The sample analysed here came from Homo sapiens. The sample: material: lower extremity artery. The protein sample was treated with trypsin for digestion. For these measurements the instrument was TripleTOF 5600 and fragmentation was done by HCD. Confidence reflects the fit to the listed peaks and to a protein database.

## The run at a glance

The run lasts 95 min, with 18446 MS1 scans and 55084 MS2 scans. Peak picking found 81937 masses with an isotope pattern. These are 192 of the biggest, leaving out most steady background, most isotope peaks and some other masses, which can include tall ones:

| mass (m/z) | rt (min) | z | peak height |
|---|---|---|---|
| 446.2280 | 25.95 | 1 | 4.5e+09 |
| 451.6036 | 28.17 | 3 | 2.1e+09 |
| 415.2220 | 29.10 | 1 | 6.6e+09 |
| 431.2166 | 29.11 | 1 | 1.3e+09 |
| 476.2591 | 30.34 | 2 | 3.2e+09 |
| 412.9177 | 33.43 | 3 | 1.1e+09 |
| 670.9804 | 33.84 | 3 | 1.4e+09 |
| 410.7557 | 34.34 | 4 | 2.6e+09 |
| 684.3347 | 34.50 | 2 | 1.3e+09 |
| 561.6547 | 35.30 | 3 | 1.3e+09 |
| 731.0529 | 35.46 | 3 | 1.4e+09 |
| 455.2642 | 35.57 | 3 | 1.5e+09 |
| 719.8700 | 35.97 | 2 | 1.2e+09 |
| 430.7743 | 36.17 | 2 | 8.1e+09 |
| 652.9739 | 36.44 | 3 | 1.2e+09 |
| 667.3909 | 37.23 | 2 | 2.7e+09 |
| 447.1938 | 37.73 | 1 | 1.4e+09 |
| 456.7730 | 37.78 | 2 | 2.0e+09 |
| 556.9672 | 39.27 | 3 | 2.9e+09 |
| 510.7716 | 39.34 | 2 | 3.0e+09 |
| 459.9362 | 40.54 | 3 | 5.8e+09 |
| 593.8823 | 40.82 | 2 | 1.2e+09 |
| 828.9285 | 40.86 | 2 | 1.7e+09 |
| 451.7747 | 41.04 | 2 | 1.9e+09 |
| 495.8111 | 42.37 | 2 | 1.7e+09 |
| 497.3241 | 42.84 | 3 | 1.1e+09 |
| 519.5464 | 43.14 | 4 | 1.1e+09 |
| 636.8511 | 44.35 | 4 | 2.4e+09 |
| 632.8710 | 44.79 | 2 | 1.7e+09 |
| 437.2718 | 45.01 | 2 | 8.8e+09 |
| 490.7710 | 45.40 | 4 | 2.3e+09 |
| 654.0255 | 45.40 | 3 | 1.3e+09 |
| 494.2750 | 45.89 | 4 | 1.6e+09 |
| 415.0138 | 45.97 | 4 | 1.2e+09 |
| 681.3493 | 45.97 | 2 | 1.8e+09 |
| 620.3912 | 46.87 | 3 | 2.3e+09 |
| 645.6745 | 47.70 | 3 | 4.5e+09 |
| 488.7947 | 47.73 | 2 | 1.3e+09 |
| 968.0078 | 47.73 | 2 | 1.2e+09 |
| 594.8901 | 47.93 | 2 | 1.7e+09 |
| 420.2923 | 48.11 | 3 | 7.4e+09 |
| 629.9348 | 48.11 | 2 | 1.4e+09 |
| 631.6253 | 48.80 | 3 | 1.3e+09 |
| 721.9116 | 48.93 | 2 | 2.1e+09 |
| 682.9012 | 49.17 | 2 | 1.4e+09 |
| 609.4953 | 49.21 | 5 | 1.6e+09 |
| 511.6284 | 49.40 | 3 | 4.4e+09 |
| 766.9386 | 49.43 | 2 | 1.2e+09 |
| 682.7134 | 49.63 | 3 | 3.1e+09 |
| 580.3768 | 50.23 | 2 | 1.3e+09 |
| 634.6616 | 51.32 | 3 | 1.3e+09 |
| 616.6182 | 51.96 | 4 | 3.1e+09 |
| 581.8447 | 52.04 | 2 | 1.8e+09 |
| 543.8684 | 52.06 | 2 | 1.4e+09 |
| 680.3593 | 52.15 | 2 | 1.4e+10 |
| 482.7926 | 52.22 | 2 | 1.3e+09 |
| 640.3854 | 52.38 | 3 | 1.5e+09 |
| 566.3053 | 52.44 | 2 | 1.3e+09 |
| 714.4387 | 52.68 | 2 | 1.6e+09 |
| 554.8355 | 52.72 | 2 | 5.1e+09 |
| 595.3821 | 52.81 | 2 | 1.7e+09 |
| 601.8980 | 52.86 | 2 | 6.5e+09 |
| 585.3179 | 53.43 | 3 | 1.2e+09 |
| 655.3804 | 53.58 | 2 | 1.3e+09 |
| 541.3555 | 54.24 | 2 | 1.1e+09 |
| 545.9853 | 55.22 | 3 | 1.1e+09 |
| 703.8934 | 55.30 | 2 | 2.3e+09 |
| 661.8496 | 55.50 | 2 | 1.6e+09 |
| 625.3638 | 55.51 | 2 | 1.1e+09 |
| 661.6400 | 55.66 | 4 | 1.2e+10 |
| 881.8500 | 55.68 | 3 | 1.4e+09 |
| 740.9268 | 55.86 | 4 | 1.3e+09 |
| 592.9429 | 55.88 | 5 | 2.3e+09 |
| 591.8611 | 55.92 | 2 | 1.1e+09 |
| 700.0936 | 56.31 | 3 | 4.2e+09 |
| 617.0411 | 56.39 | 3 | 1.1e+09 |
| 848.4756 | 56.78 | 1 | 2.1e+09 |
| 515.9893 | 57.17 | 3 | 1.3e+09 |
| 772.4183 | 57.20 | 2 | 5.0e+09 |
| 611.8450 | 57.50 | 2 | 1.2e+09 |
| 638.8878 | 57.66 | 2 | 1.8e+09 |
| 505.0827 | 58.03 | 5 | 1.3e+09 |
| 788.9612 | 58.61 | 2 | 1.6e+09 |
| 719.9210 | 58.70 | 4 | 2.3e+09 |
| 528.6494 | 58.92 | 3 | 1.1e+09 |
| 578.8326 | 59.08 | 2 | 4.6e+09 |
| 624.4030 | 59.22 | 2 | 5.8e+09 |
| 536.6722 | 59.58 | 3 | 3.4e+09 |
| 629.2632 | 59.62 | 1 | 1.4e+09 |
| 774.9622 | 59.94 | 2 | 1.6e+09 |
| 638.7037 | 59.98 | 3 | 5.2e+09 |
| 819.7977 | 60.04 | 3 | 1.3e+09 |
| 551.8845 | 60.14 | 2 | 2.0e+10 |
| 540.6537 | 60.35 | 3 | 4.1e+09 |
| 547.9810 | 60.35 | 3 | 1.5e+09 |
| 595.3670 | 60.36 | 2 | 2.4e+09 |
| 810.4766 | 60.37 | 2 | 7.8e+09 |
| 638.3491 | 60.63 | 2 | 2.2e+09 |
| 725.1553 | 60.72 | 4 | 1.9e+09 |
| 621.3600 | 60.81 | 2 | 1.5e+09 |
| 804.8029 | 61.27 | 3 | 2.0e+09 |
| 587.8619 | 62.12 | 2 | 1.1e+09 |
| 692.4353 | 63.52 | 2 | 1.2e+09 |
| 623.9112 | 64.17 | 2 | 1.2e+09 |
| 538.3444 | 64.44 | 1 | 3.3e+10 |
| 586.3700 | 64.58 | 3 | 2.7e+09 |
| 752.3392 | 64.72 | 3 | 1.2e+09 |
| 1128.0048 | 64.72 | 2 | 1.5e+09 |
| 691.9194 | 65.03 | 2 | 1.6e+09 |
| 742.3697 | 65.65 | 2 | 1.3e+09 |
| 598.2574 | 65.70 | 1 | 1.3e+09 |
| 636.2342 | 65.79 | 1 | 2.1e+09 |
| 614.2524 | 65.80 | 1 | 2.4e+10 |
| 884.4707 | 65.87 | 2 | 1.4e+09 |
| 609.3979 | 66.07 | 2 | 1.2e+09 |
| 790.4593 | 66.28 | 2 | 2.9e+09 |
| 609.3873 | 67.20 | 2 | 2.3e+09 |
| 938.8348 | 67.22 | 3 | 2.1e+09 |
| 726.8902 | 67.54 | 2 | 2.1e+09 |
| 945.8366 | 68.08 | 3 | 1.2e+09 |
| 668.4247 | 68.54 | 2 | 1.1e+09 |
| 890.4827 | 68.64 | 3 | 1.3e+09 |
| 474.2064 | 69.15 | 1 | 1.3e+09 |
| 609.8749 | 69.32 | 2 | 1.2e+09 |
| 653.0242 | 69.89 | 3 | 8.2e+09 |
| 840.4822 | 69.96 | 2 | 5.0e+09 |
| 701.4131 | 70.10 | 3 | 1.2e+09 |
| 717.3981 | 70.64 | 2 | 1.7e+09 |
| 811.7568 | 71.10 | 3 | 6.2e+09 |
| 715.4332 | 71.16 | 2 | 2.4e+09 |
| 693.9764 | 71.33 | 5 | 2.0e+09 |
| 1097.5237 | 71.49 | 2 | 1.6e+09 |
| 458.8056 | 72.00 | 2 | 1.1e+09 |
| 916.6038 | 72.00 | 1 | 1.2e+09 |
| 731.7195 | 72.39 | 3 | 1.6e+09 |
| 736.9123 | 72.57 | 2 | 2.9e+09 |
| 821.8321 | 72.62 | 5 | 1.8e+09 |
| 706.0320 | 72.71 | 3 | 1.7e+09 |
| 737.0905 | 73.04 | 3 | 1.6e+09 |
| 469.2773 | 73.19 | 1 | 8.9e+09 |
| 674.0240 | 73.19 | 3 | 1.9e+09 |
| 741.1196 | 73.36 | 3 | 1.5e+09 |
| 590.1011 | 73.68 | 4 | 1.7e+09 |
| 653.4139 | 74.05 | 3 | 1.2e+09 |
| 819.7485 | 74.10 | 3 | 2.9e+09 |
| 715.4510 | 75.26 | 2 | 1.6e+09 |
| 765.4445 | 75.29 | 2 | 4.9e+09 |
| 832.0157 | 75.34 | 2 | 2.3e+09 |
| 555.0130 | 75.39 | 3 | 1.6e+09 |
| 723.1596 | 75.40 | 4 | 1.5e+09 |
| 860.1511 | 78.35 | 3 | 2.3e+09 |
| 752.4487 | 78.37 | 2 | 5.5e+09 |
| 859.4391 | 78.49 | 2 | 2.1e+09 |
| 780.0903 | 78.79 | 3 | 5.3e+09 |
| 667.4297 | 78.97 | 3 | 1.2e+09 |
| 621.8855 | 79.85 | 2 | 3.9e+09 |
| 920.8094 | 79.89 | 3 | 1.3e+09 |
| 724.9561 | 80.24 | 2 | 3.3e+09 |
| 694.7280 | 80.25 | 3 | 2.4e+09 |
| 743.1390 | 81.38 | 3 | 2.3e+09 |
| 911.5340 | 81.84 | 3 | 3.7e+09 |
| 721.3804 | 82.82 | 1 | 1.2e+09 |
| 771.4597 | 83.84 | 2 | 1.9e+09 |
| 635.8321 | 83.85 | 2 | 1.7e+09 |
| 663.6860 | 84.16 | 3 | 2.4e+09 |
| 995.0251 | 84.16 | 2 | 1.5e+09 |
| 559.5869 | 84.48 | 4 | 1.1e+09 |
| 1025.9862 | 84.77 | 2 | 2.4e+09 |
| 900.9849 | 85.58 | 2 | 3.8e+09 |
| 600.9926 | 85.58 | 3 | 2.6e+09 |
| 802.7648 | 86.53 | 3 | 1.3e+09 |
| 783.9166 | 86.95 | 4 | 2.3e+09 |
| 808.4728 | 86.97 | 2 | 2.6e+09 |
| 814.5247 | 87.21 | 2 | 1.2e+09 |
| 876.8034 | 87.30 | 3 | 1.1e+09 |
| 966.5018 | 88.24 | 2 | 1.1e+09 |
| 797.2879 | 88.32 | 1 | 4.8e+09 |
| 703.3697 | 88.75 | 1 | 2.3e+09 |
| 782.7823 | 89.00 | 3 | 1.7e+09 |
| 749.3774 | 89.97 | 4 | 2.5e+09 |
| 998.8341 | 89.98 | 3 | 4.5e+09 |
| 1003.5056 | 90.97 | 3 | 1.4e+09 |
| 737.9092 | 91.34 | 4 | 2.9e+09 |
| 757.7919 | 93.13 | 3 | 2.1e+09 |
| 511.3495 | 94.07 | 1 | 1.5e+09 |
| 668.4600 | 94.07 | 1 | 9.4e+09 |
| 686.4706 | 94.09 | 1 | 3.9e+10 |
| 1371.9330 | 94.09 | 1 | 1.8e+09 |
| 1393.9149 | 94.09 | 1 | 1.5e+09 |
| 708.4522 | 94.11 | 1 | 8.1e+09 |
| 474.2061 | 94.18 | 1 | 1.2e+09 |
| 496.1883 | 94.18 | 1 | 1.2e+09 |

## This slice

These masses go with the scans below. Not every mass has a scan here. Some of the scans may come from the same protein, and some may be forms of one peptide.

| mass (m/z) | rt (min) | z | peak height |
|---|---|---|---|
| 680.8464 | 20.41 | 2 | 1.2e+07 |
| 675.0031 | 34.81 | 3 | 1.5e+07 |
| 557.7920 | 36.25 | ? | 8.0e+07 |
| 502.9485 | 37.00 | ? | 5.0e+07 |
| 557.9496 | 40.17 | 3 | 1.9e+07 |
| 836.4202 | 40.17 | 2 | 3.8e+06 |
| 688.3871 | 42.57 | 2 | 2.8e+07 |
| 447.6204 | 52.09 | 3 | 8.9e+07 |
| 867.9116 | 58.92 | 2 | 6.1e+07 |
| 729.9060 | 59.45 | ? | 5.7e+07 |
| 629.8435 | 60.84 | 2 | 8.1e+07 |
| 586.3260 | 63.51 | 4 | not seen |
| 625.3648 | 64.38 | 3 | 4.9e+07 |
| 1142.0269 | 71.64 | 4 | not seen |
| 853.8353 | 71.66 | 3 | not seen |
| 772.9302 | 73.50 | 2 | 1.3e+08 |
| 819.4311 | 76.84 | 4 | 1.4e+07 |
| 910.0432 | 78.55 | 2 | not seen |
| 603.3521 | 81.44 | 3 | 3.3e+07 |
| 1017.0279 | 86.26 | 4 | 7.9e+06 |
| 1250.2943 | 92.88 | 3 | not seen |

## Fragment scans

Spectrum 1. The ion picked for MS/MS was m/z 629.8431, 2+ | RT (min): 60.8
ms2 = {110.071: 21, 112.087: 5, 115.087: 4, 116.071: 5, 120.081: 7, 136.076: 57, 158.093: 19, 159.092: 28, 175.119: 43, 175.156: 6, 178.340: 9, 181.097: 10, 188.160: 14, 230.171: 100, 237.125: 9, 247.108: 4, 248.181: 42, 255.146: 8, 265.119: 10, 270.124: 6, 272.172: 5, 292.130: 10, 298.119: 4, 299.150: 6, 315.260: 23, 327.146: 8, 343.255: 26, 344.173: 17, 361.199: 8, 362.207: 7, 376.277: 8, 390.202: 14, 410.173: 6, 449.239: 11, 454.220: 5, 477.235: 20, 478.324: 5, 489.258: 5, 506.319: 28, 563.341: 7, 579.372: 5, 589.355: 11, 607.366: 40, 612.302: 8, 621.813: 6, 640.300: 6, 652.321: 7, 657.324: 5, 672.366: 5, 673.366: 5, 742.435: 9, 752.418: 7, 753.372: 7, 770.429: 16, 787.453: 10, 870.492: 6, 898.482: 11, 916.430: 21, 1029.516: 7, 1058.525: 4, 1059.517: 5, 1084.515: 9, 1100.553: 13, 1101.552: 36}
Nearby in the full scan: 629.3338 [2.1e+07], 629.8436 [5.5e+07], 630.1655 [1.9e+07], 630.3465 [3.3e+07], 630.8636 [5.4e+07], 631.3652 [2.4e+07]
Top candidate: [+229.1629]-IYTYQWR [0.99]
Protein: Nidogen-1 (NID1, P14543)
Interpreted peaks:
112.087 → R-17 immonium
136.076 → Y immonium
158.093 → y_1-17
159.092 → W immonium
175.119 → y_1
230.171 → cleaved tag
237.125 → internal YT-28
247.108 → internal YT-18
265.119 → internal YT
292.130 → internal YQ
315.260 → a_1
343.255 → b_1
344.173 → y_2-17
361.199 → y_2
478.324 → a_2
489.258 → y_3
506.319 → b_2
579.372 → a_3
589.355 → b_3-18
607.366 → b_3
652.321 → y_4
742.435 → a_4
752.418 → b_4-18
753.372 → y_5
770.429 → b_4
870.492 → a_5
898.482 → b_5
916.430 → y_6

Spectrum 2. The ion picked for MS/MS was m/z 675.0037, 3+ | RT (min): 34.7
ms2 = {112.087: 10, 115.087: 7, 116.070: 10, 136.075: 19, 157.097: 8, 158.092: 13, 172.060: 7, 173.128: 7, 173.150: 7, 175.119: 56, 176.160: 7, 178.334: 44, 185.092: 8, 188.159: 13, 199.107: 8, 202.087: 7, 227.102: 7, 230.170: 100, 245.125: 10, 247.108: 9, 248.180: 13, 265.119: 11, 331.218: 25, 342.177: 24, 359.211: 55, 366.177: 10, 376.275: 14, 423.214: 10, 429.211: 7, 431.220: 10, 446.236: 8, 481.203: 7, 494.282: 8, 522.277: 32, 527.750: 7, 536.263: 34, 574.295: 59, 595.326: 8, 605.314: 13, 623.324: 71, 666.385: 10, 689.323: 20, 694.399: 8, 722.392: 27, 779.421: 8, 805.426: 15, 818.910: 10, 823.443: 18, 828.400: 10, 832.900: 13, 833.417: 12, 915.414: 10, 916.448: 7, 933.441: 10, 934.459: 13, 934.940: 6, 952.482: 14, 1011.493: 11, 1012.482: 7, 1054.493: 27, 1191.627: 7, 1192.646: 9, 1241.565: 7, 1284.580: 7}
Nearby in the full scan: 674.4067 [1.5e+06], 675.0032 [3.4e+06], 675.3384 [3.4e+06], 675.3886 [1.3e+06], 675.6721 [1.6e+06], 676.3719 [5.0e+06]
Top candidate: [+229.1629]-EYTVTEPERDGASPSR [0.99]
Protein: Nidogen-1 (NID1, P14543)
Interpreted peaks:
112.087 → R-17 immonium
136.075 → Y immonium
157.097 → internal SP-28
158.092 → y_1-17
175.119 → y_1
185.092 → internal SP
199.107 → internal EP-28
227.102 → internal EP
230.170 → cleaved tag
245.125 → y_2-17
247.108 → internal YT-18
265.119 → internal YT
331.218 → a_1
342.177 → y_3-17
359.211 → b_1
423.214 → y_8^2+
429.211 → y_4-17
446.236 → y_4
494.282 → a_2
522.277 → b_2
527.750 → y_10-17^2+
536.263 → y_10^2+
574.295 → y_6
595.326 → a_3
605.314 → b_3-18
623.324 → b_3
689.323 → y_7
694.399 → a_4
722.392 → b_4
805.426 → b_5-18
823.443 → b_5
828.400 → y_8-17
832.900 → b_13^2+
952.482 → b_6
1054.493 → y_10-17
1284.580 → y_12-17

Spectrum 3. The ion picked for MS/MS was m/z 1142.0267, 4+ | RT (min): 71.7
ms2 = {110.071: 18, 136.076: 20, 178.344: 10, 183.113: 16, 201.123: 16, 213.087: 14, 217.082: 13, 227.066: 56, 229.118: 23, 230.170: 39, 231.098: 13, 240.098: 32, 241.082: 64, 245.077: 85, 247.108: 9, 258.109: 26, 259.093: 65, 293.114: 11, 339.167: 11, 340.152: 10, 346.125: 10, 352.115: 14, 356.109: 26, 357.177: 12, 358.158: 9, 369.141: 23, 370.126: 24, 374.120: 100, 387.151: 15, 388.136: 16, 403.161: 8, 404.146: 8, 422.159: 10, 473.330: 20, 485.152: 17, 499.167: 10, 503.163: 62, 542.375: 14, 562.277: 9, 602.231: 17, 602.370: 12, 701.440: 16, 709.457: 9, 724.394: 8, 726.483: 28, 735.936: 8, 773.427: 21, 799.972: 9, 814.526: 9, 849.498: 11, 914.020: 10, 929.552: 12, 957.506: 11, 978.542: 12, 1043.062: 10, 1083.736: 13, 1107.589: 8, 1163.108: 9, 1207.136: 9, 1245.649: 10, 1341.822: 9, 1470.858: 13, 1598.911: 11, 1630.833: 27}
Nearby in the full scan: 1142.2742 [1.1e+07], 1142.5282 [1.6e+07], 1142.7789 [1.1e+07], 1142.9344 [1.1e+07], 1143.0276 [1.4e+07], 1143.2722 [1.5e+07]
Top candidate: [+42.0106]-SDEEVEQVEEQYEEEEEAQEEEEVQEEEK[+229.1629]PRPK[+229.1629] [0.99]
Protein: a variant or close relative of Troponin T, fast skeletal muscle (TNNT3, P45378)
Interpreted peaks:
136.076 → Y immonium
201.123 → internal EV-28
217.082 → a_2
227.066 → b_2-18
229.118 → internal EV
230.170 → cleaved tag
231.098 → internal EE-28
240.098 → internal EQ-18
241.082 → internal EE-18
245.077 → b_2
258.109 → internal EQ
259.093 → internal EE
293.114 → internal YE
339.167 → internal VEQ-18
340.152 → internal EEV-18
346.125 → a_3
356.109 → b_3-18
357.177 → internal VEQ
358.158 → internal EEV
369.141 → internal EEQ-18
370.126 → internal EEE-18
374.120 → b_3
387.151 → internal EEQ
388.136 → internal EEE
404.146 → internal YEE-18
422.159 → internal YEE
473.330 → y_2
485.152 → b_4-18
503.163 → b_4
542.375 → y_5^2+
602.231 → b_5
709.457 → y_4-17
726.483 → y_4
735.936 → y_8^2+
799.972 → y_9^2+
849.498 → y_10^2+
914.020 → y_11^2+
978.542 → y_12^2+
1043.062 → y_13^2+
1083.736 → y_5
1107.589 → y_14^2+
1163.108 → y_15-17^2+
1207.136 → y_16^2+
1341.822 → y_7
1470.858 → y_8
1598.911 → y_9

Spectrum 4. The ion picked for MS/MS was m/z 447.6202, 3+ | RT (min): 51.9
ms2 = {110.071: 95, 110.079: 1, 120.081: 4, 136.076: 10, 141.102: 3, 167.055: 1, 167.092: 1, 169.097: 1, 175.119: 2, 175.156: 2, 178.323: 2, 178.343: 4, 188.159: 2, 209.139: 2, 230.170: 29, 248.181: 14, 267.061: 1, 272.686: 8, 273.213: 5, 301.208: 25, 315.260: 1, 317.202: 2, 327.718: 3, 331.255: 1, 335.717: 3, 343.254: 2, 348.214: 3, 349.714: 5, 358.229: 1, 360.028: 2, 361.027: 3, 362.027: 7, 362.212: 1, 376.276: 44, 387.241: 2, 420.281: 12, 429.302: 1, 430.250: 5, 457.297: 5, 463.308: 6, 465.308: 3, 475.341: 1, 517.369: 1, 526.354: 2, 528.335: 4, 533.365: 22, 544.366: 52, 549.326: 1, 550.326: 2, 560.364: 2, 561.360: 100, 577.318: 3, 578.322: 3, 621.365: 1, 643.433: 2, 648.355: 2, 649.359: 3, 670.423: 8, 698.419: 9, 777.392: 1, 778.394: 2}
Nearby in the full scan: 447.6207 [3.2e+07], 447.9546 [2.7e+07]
Top candidate: [+229.1629]-AFLHVPAK[+229.1629] [0.95]
Protein: Nidogen-1 (NID1, P14543)
Interpreted peaks:
110.071 → H immonium
120.081 → F immonium
141.102 → internal PA-28
169.097 → internal PA
230.170 → cleaved tag
272.686 → y_3^2+
273.213 → a_1
301.208 → b_1
349.714 → b_4^2+
376.276 → y_1
420.281 → a_2
429.302 → y_2-18
526.354 → y_3-18
533.365 → a_3
544.366 → y_3
561.360 → b_3
643.433 → y_4
670.423 → a_4
698.419 → b_4

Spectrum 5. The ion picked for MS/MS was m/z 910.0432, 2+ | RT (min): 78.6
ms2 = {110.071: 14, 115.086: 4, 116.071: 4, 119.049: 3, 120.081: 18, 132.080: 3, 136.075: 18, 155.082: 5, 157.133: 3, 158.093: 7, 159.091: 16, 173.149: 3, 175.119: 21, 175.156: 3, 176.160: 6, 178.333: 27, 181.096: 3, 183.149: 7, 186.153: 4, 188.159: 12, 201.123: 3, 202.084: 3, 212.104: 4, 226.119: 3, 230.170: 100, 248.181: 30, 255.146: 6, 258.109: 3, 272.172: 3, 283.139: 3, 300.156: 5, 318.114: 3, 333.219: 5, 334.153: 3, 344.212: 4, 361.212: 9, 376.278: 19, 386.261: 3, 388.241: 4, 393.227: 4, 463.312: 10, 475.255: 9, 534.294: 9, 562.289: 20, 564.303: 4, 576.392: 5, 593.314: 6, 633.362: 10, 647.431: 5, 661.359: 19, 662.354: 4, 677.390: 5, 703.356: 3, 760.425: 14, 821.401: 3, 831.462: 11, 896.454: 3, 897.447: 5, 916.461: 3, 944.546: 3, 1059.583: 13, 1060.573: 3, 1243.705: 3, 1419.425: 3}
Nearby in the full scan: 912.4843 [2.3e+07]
Top candidate: [+229.1629]-MNSVVALDLAISK[+229.1629] [0.99]
Protein: Nidogen-1 (NID1, P14543)
Interpreted peaks:
230.170 → cleaved tag
300.156 → internal ALD
333.219 → a_1
361.212 → b_1
376.278 → y_1
463.312 → y_2
475.255 → b_2
534.294 → a_3
562.289 → b_3
576.392 → y_3
633.362 → a_4
647.431 → y_4
661.359 → b_4
760.425 → b_5
831.462 → b_6
944.546 → b_7
1059.583 → b_8
1243.705 → b_10

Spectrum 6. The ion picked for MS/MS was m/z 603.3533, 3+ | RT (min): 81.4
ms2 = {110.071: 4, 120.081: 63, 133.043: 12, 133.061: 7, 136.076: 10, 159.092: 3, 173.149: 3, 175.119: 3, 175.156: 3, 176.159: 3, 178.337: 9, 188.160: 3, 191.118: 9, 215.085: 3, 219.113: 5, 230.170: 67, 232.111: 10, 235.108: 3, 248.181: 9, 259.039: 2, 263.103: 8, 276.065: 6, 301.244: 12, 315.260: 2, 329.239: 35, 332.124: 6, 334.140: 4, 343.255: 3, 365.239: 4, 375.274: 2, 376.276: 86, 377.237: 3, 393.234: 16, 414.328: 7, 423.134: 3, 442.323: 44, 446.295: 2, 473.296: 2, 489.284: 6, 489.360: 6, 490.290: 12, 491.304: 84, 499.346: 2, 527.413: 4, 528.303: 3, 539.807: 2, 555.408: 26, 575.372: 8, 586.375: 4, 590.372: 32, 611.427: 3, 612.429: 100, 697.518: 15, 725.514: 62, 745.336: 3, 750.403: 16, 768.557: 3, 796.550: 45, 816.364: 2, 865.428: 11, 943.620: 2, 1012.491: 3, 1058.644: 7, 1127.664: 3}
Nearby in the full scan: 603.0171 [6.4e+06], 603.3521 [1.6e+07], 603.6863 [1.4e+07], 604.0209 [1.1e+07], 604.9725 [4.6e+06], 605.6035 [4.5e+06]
Top candidate: [+229.1629]-VIIGLAFDC[+57.0215]VDK[+229.1629] [0.99]
Protein: Nidogen-1 (NID1, P14543)
Interpreted peaks:
120.081 → F immonium
133.043 → C(cam) immonium
191.118 → internal AF-28
219.113 → internal AF
230.170 → cleaved tag
235.108 → internal FD-28
263.103 → internal FD
276.065 → internal DC[+57.0215]
301.244 → a_1
329.239 → b_1
334.140 → internal AFD
376.276 → y_1
414.328 → a_2
423.134 → internal FDC[+57.0215]
442.323 → b_2
473.296 → y_2-18
491.304 → y_2
527.413 → a_3
555.408 → b_3
590.372 → y_3
612.429 → b_4
697.518 → a_5
725.514 → b_5
750.403 → y_4
768.557 → a_6
796.550 → b_6
865.428 → y_5
943.620 → b_7
1012.491 → y_6
1058.644 → b_8

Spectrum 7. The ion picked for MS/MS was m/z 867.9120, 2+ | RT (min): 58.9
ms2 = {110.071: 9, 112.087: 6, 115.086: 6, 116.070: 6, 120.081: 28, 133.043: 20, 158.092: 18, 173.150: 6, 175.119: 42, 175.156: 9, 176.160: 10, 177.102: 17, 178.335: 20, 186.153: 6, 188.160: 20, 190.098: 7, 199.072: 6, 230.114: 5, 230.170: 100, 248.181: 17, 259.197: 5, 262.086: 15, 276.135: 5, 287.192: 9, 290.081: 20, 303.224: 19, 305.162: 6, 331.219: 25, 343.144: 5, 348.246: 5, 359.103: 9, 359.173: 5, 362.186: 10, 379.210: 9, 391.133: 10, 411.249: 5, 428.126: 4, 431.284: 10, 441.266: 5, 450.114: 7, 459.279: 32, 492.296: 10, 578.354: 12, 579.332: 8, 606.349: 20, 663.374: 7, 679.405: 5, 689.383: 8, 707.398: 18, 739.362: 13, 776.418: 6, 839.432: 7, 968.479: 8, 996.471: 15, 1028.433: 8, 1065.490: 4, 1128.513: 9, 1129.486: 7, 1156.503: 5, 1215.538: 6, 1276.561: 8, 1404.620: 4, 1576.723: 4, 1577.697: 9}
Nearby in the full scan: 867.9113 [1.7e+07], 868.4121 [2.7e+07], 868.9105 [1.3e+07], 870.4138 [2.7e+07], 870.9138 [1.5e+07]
Top candidate: [+229.1629]-TQFTC[+57.0215]EC[+57.0215]SIGFR [0.99]
Protein: Nidogen-1 (NID1, P14543)
Interpreted peaks:
112.087 → R-17 immonium
120.081 → F immonium
133.043 → C(cam) immonium
158.092 → y_1-17
175.119 → y_1
230.170 → cleaved tag
262.086 → internal TC[+57.0215]
276.135 → internal QF
290.081 → internal C[+57.0215]E
303.224 → a_1
305.162 → y_2-17
331.219 → b_1
362.186 → y_3-17
379.210 → y_3
391.133 → internal TC[+57.0215]E
431.284 → a_2
441.266 → b_2-18
450.114 → internal C[+57.0215]EC[+57.0215]
459.279 → b_2
492.296 → y_4
578.354 → a_3
579.332 → y_5
606.349 → b_3
679.405 → a_4
689.383 → b_4-18
707.398 → b_4
739.362 → y_6
968.479 → a_6
996.471 → b_6
1028.433 → y_8
1128.513 → a_7
1129.486 → y_9
1156.503 → b_7
1276.561 → y_10
1404.620 → y_11

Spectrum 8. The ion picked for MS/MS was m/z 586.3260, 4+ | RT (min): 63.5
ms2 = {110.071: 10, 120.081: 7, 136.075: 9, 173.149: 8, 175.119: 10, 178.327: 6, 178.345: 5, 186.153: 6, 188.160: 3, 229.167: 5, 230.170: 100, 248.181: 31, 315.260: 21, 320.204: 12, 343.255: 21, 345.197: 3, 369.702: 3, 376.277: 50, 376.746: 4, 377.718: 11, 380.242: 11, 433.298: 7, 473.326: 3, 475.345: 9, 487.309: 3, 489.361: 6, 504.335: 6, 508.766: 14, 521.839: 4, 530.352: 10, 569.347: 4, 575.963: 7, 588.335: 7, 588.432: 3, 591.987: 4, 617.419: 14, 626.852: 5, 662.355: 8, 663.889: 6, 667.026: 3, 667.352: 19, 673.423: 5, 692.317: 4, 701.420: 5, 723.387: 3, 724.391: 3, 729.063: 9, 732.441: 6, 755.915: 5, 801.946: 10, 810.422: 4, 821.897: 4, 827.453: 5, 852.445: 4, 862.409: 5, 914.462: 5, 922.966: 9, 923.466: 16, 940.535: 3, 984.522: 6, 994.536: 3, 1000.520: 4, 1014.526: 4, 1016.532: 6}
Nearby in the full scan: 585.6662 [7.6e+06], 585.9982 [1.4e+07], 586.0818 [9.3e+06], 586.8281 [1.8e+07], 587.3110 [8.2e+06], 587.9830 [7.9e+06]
Top candidate: [+229.1629]-IPEGEK[+229.1629]VDFDDIQK[+229.1629] + a sodium ion in place of a proton (+21.982 Da) (site open) [0.90]
Protein: Troponin T, fast skeletal muscle (TNNT3, P45378)
Interpreted peaks:
120.081 → F immonium
230.170 → cleaved tag
315.260 → a_1
343.255 → b_1
376.277 → y_1
377.718 → y_4^2+
487.309 → y_2-17
504.335 → y_2
508.766 → y_6^2+
569.347 → b_3
591.987 → y_11^3+
617.419 → y_3
663.889 → b_8^2+
667.352 → y_13^3+
1000.520 → y_13^2+
1016.532 → y_6

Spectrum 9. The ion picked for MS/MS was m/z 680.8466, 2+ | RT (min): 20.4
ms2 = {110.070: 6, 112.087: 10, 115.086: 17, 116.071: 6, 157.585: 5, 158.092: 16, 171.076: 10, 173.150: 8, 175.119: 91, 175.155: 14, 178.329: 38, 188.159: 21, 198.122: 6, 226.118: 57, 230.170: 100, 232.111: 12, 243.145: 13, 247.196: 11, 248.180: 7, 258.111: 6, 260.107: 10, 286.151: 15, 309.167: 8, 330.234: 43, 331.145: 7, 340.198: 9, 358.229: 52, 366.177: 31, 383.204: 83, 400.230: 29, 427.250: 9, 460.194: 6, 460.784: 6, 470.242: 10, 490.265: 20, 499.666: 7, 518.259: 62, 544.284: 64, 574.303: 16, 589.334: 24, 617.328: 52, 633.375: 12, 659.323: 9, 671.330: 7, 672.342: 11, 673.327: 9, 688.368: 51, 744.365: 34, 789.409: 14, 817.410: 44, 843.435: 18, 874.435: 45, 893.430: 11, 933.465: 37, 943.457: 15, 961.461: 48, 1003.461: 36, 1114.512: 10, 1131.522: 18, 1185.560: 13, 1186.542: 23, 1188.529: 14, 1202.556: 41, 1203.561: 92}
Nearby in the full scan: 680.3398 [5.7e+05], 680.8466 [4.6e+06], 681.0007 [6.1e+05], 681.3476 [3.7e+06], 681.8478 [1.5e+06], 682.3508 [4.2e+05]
Top candidate: [+229.1629]-QC[+57.0215]VAEGSPQR [0.99]
Protein: Nidogen-1 (NID1, P14543)
Interpreted peaks:
112.087 → R-17 immonium
158.092 → y_1-17
175.119 → y_1
198.122 → internal PQ-28
226.118 → internal PQ
230.170 → cleaved tag
232.111 → internal C[+57.0215]V-28
258.111 → internal AEG
260.107 → internal C[+57.0215]V
286.151 → y_2-17
330.234 → a_1
331.145 → internal C[+57.0215]VA
358.229 → b_1
383.204 → y_3-17
400.230 → y_3
470.242 → y_4-17
490.265 → a_2
518.259 → b_2
544.284 → y_5
589.334 → a_3
617.328 → b_3
673.327 → y_6
688.368 → b_4
744.365 → y_7
789.409 → a_5
817.410 → b_5
843.435 → y_8
874.435 → b_6
933.465 → a_7
943.457 → b_7-18
961.461 → b_7
1003.461 → y_9

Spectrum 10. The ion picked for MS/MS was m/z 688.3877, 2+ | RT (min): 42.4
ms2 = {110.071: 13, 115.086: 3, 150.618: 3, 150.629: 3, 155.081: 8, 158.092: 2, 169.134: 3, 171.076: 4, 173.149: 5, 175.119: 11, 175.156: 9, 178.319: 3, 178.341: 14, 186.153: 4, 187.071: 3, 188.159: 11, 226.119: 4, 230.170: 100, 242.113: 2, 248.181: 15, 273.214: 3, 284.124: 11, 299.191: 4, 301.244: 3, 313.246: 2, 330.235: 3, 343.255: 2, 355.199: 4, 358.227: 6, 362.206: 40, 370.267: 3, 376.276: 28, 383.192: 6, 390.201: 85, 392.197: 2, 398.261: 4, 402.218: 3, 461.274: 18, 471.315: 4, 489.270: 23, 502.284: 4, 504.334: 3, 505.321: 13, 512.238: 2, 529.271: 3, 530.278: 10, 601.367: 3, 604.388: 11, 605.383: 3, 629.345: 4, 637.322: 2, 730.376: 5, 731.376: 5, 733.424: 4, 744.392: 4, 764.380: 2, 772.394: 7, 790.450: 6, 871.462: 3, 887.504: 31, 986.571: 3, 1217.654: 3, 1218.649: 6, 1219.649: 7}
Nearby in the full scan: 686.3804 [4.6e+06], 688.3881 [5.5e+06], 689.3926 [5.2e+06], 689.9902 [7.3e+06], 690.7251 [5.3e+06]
Top candidate: [+229.1629]-C[+57.0215]VPGEVEK[+229.1629] [0.99]
Protein: Nidogen-1 (NID1, P14543)
Interpreted peaks:
155.081 → internal PG
187.071 → internal GE
230.170 → cleaved tag
284.124 → internal PGE
362.206 → a_1
376.276 → y_1
383.192 → internal VPGE
390.201 → b_1
461.274 → a_2
489.270 → b_2
505.321 → y_2
512.238 → internal PGEVE
604.388 → y_3
733.424 → y_4
744.392 → a_5
772.394 → b_5
790.450 → y_5
871.462 → b_6
887.504 → y_6
986.571 → y_7

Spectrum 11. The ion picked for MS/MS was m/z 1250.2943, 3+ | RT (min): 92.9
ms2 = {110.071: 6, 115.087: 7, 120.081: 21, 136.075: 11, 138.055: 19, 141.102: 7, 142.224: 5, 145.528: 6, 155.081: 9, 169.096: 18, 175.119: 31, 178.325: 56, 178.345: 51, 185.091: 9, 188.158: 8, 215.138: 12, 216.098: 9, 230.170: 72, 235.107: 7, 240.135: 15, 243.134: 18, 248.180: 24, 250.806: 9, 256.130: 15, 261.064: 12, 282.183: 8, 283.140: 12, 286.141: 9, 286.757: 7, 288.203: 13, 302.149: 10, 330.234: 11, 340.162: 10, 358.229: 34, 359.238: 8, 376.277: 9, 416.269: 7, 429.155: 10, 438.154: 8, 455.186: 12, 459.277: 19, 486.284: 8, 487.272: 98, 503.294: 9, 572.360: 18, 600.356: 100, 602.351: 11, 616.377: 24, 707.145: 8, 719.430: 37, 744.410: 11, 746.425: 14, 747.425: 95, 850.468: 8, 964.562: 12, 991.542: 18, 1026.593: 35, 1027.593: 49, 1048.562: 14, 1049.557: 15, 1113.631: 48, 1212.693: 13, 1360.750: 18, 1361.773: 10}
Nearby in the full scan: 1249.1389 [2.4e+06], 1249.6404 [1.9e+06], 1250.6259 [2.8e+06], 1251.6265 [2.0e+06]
Top candidate: [+229.1629]-QELFPFGPGQGDLELEDGDDFVSPALELSGALR picked at isotope +1 [0.90]
Protein: Nidogen-1 (NID1, P14543)
Interpreted peaks:
120.081 → F immonium
141.102 → internal PA-28
155.081 → internal GP
169.096 → internal PA
175.119 → y_1
185.091 → internal SP
215.138 → internal EL-28
216.098 → internal SGA
230.170 → cleaved tag
243.134 → internal EL
256.130 → internal SPA
282.183 → internal PAL
283.140 → internal PGQ
286.141 → internal GDL
288.203 → y_2
302.149 → internal PFG
330.234 → a_1
340.162 → internal GPGQ
358.229 → b_1
359.238 → y_3
455.186 → internal PGQGD
459.277 → a_2
487.272 → b_2
503.294 → y_5
572.360 → a_3
600.356 → b_3
616.377 → y_6
719.430 → a_4
747.425 → b_4
991.542 → b_6
1026.593 → y_10
1027.593 → y_10 isotope
1048.562 → b_7
1049.557 → b_7 isotope
1113.631 → y_11
1212.693 → y_12

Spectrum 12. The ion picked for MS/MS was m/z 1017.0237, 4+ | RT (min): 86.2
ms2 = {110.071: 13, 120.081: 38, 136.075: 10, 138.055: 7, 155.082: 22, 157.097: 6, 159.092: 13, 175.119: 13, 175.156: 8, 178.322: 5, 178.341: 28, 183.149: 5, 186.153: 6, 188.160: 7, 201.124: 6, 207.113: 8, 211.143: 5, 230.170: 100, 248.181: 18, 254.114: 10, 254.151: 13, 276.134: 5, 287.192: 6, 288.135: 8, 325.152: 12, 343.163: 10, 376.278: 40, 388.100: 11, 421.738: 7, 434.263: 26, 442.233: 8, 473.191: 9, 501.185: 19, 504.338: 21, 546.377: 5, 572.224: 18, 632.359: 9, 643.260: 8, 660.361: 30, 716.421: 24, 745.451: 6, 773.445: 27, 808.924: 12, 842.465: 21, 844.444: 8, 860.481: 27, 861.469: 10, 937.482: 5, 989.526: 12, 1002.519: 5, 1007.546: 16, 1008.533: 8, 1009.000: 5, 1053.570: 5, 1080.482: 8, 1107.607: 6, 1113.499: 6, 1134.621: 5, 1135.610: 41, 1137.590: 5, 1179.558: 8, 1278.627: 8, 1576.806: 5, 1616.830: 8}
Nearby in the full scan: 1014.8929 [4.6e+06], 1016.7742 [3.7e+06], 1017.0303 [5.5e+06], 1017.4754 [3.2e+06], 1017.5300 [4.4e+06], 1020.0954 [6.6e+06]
Top candidate: [+229.1629]-GFPEISFQPSSAVVVTWESVAPYQGPSRDPDQK[+229.1629] picked at isotope +1 [0.90]
Protein: Nidogen-1 (NID1, P14543)
Interpreted peaks:
120.081 → F immonium
136.075 → Y immonium
155.082 → internal GP
159.092 → W immonium
201.124 → internal IS
230.170 → cleaved tag
276.134 → internal FQ
287.192 → b_1
288.135 → internal TW
343.163 → internal PSSA
376.278 → y_1
434.263 → b_2
442.233 → internal PSSAV
504.338 → y_2
660.361 → b_4
716.421 → y_4
745.451 → a_5
773.445 → b_5
808.924 → y_12^2+
842.465 → b_6-18
844.444 → y_13^2+
860.481 → b_6
937.482 → y_15^2+
989.526 → b_7-18
1007.546 → b_7
1107.607 → a_8
1135.610 → b_8
1576.806 → b_13
1616.830 → y_12

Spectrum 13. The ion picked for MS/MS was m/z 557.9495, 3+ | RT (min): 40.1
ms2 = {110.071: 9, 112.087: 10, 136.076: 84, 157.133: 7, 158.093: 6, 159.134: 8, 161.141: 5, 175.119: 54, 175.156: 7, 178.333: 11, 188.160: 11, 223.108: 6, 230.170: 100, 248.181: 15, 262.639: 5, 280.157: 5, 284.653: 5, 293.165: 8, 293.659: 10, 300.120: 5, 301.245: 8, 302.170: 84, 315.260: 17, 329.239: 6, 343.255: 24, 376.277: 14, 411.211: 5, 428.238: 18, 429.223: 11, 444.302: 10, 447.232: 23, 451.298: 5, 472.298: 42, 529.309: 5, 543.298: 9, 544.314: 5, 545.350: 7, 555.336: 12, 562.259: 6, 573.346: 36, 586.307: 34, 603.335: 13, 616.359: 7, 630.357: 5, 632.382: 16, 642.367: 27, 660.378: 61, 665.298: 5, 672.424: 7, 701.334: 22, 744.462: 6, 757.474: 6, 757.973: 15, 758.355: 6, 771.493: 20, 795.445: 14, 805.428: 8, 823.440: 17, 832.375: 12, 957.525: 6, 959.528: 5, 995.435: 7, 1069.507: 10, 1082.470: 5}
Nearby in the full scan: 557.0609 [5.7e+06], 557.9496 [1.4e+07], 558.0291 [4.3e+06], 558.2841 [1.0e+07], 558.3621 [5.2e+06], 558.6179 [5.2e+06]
Top candidate: [+229.1629]-IETSYMDGTNRR [0.99]
Protein: Nidogen-1 (NID1, P14543)
Interpreted peaks:
112.087 → R-17 immonium
136.076 → Y immonium
158.093 → y_1-17
175.119 → y_1
230.170 → cleaved tag
293.165 → y_5-18^2+
293.659 → y_5-17^2+
302.170 → y_5^2+
315.260 → a_1
343.255 → b_1
428.238 → y_3-17
429.223 → internal GTNR
444.302 → a_2
472.298 → b_2
545.350 → a_3
555.336 → b_3-18
573.346 → b_3
586.307 → y_5-17
603.335 → y_5
632.382 → a_4
642.367 → b_4-18
660.378 → b_4
665.298 → y_11^2+
701.334 → y_6-17
795.445 → a_5
805.428 → b_5-18
823.440 → b_5
832.375 → y_7-17
995.435 → y_8-17
1069.507 → b_7
1082.470 → y_9-17

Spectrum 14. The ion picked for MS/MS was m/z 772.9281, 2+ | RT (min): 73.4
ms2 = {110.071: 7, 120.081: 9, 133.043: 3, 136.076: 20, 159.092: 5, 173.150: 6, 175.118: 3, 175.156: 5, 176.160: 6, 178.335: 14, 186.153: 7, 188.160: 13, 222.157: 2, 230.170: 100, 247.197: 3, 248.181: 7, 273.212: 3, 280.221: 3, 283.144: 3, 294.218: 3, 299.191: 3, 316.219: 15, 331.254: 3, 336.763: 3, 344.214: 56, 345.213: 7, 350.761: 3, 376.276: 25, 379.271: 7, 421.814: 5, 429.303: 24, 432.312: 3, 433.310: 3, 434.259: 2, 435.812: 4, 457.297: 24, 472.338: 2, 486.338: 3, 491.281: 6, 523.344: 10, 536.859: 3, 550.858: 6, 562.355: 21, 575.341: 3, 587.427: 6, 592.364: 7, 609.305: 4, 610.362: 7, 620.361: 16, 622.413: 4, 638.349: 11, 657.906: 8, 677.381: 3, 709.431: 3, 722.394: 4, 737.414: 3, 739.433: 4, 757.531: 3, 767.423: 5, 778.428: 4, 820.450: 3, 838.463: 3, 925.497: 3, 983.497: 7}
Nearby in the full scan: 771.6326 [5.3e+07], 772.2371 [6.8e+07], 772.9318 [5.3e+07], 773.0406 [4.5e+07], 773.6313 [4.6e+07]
Top candidate: [+229.1629]-NLYFTDWK[+229.1629] [0.99]
Protein: Nidogen-1 (NID1, P14543)
Interpreted peaks:
120.081 → F immonium
136.076 → Y immonium
159.092 → W immonium
230.170 → cleaved tag
316.219 → a_1
344.214 → b_1
376.276 → y_1
429.303 → a_2
457.297 → b_2
562.355 → y_2
592.364 → a_3
620.361 → b_3
677.381 → y_3
739.433 → a_4
767.423 → b_4
778.428 → y_4
925.497 → y_5
983.497 → b_6

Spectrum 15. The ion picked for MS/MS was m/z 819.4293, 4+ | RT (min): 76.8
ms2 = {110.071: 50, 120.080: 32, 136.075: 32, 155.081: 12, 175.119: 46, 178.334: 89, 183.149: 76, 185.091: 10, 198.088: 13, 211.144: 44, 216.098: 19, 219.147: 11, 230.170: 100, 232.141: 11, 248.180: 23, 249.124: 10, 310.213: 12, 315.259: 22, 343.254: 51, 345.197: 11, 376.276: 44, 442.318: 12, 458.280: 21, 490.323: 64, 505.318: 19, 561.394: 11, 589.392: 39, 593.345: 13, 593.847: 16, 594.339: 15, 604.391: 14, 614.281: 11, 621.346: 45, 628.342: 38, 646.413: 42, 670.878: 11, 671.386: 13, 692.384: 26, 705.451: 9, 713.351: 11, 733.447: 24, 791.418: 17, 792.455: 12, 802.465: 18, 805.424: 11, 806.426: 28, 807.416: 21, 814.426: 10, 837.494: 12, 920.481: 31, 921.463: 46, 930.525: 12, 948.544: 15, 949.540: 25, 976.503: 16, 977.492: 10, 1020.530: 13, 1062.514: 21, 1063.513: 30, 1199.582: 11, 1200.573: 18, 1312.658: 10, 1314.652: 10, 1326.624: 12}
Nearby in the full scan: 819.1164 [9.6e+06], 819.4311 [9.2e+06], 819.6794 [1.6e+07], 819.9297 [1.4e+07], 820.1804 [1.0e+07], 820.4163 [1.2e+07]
Top candidate: [+229.1629]-IFVGSSQVPIVFENTDLHSYVVMNHGR [0.99]
Protein: Nidogen-1 (NID1, P14543)
Interpreted peaks:
110.071 → H immonium
120.080 → F immonium
136.075 → Y immonium
175.119 → y_1
230.170 → cleaved tag
232.141 → y_2
310.213 → internal VPI
315.259 → a_1
343.254 → b_1
490.323 → b_2
561.394 → a_3
589.392 → b_3
614.281 → y_5
646.413 → b_4
705.451 → a_5
713.351 → y_6
733.447 → b_5
802.465 → b_6-18
930.525 → b_7-18
948.544 → b_7
1062.514 → y_9
1199.582 → y_10
1312.658 → y_11
Probable second peptide in the scan: [+229.1629]-DLYANNVLSGGTTMYPGIADR/3 at m/z 819.74, with b_2 458.280, b_3 621.346, y_6 628.342, b_4 692.384, b_5 806.426

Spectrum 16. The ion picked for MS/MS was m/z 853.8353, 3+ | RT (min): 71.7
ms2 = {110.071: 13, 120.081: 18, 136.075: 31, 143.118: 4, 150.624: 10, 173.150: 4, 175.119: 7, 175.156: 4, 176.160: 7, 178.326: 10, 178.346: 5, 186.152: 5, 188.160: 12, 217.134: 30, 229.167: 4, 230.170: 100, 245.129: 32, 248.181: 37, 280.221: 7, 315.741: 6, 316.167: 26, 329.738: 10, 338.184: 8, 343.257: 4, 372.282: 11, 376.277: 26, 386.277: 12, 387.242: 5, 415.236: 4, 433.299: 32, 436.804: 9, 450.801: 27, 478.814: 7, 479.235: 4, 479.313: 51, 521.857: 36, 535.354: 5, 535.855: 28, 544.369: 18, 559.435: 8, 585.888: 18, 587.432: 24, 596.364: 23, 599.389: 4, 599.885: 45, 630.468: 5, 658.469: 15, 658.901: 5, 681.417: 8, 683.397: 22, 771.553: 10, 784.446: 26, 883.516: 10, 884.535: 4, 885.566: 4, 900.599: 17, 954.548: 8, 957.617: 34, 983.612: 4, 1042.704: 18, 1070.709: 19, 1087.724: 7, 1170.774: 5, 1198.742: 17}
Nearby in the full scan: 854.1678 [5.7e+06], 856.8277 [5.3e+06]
Top candidate: [+229.1629]-K[+229.1629]ALEGLQYPFAVTSYGK[+229.1629] [0.99]
Protein: Nidogen-1 (NID1, P14543)
Interpreted peaks:
120.081 → F immonium
136.075 → Y immonium
217.134 → internal PF-28
230.170 → cleaved tag
245.129 → internal PF
316.167 → internal PFA
329.738 → b_2^2+
376.277 → y_1
386.277 → b_3^2+
415.236 → internal PFAV
433.299 → y_2
450.801 → b_4^2+
479.235 → internal YPFA
479.313 → b_5^2+
535.855 → b_6^2+
559.435 → a_1
587.432 → b_1
596.364 → y_3
599.885 → b_7^2+
630.468 → a_2
658.469 → b_2
681.417 → b_8^2+
683.397 → y_4
771.553 → b_3
784.446 → y_5
883.516 → y_6
900.599 → b_4
954.548 → y_7
957.617 → b_5
1042.704 → a_6
1070.709 → b_6

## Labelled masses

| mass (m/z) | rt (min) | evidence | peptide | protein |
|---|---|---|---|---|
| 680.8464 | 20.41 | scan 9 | [+229.1629]-QC[+57.0215]VAEGSPQR | NID1 |
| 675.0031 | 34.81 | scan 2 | [+229.1629]-EYTVTEPERDGASPSR | NID1 |
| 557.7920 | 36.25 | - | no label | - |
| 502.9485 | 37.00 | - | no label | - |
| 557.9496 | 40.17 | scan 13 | [+229.1629]-IETSYMDGTNRR | NID1 |
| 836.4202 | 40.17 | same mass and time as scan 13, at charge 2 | [+229.1629]-IETSYMDGTNRR | NID1 |
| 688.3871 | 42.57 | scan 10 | [+229.1629]-C[+57.0215]VPGEVEK[+229.1629] | NID1 |
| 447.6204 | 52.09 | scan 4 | [+229.1629]-AFLHVPAK[+229.1629] | NID1 |
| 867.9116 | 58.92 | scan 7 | [+229.1629]-TQFTC[+57.0215]EC[+57.0215]SIGFR | NID1 |
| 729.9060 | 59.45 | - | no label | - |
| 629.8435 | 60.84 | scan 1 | [+229.1629]-IYTYQWR | NID1 |
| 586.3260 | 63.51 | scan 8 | [+229.1629]-IPEGEK[+229.1629]VDFDDIQK[+229.1629] with a sodium ion in place of a proton (+21.982 Da) (unlocalised) | TNNT3 |
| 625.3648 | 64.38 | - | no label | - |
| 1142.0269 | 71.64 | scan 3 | [+42.0106]-SDEEVEQVEEQYEEEEEAQEEEEVQEEEK[+229.1629]PRPK[+229.1629] | a variant or close relative of TNNT3 |
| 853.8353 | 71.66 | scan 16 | [+229.1629]-K[+229.1629]ALEGLQYPFAVTSYGK[+229.1629] | NID1 |
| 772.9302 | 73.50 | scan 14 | [+229.1629]-NLYFTDWK[+229.1629] | NID1 |
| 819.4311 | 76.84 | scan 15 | [+229.1629]-IFVGSSQVPIVFENTDLHSYVVMNHGR | NID1 |
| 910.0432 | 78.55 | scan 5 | [+229.1629]-MNSVVALDLAISK[+229.1629] | NID1 |
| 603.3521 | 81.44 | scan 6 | [+229.1629]-VIIGLAFDC[+57.0215]VDK[+229.1629] | NID1 |
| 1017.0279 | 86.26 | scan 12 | [+229.1629]-GFPEISFQPSSAVVVTWESVAPYQGPSRDPDQK[+229.1629] picked at isotope +1 | NID1 |
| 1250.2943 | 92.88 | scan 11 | [+229.1629]-QELFPFGPGQGDLELEDGDDFVSPALELSGALR picked at isotope +1 | NID1 |

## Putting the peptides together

- Scans 1, 2, 4, 5, 6, 7, 9, 10, 11, 12, 13, 14, 15 and 16: 14 peptides of Nidogen-1 (NID1, P14543). These scans cover residues 32-64, 141-173, 424-433, 442-468, 588-610, 691-702, 839-846, 971-990, 1090-1101 and 1145-1182 of its 1247 residues.
- Scans 3 and 8: 2 peptides of Troponin T, fast skeletal muscle (TNNT3, P45378) or of its close relatives.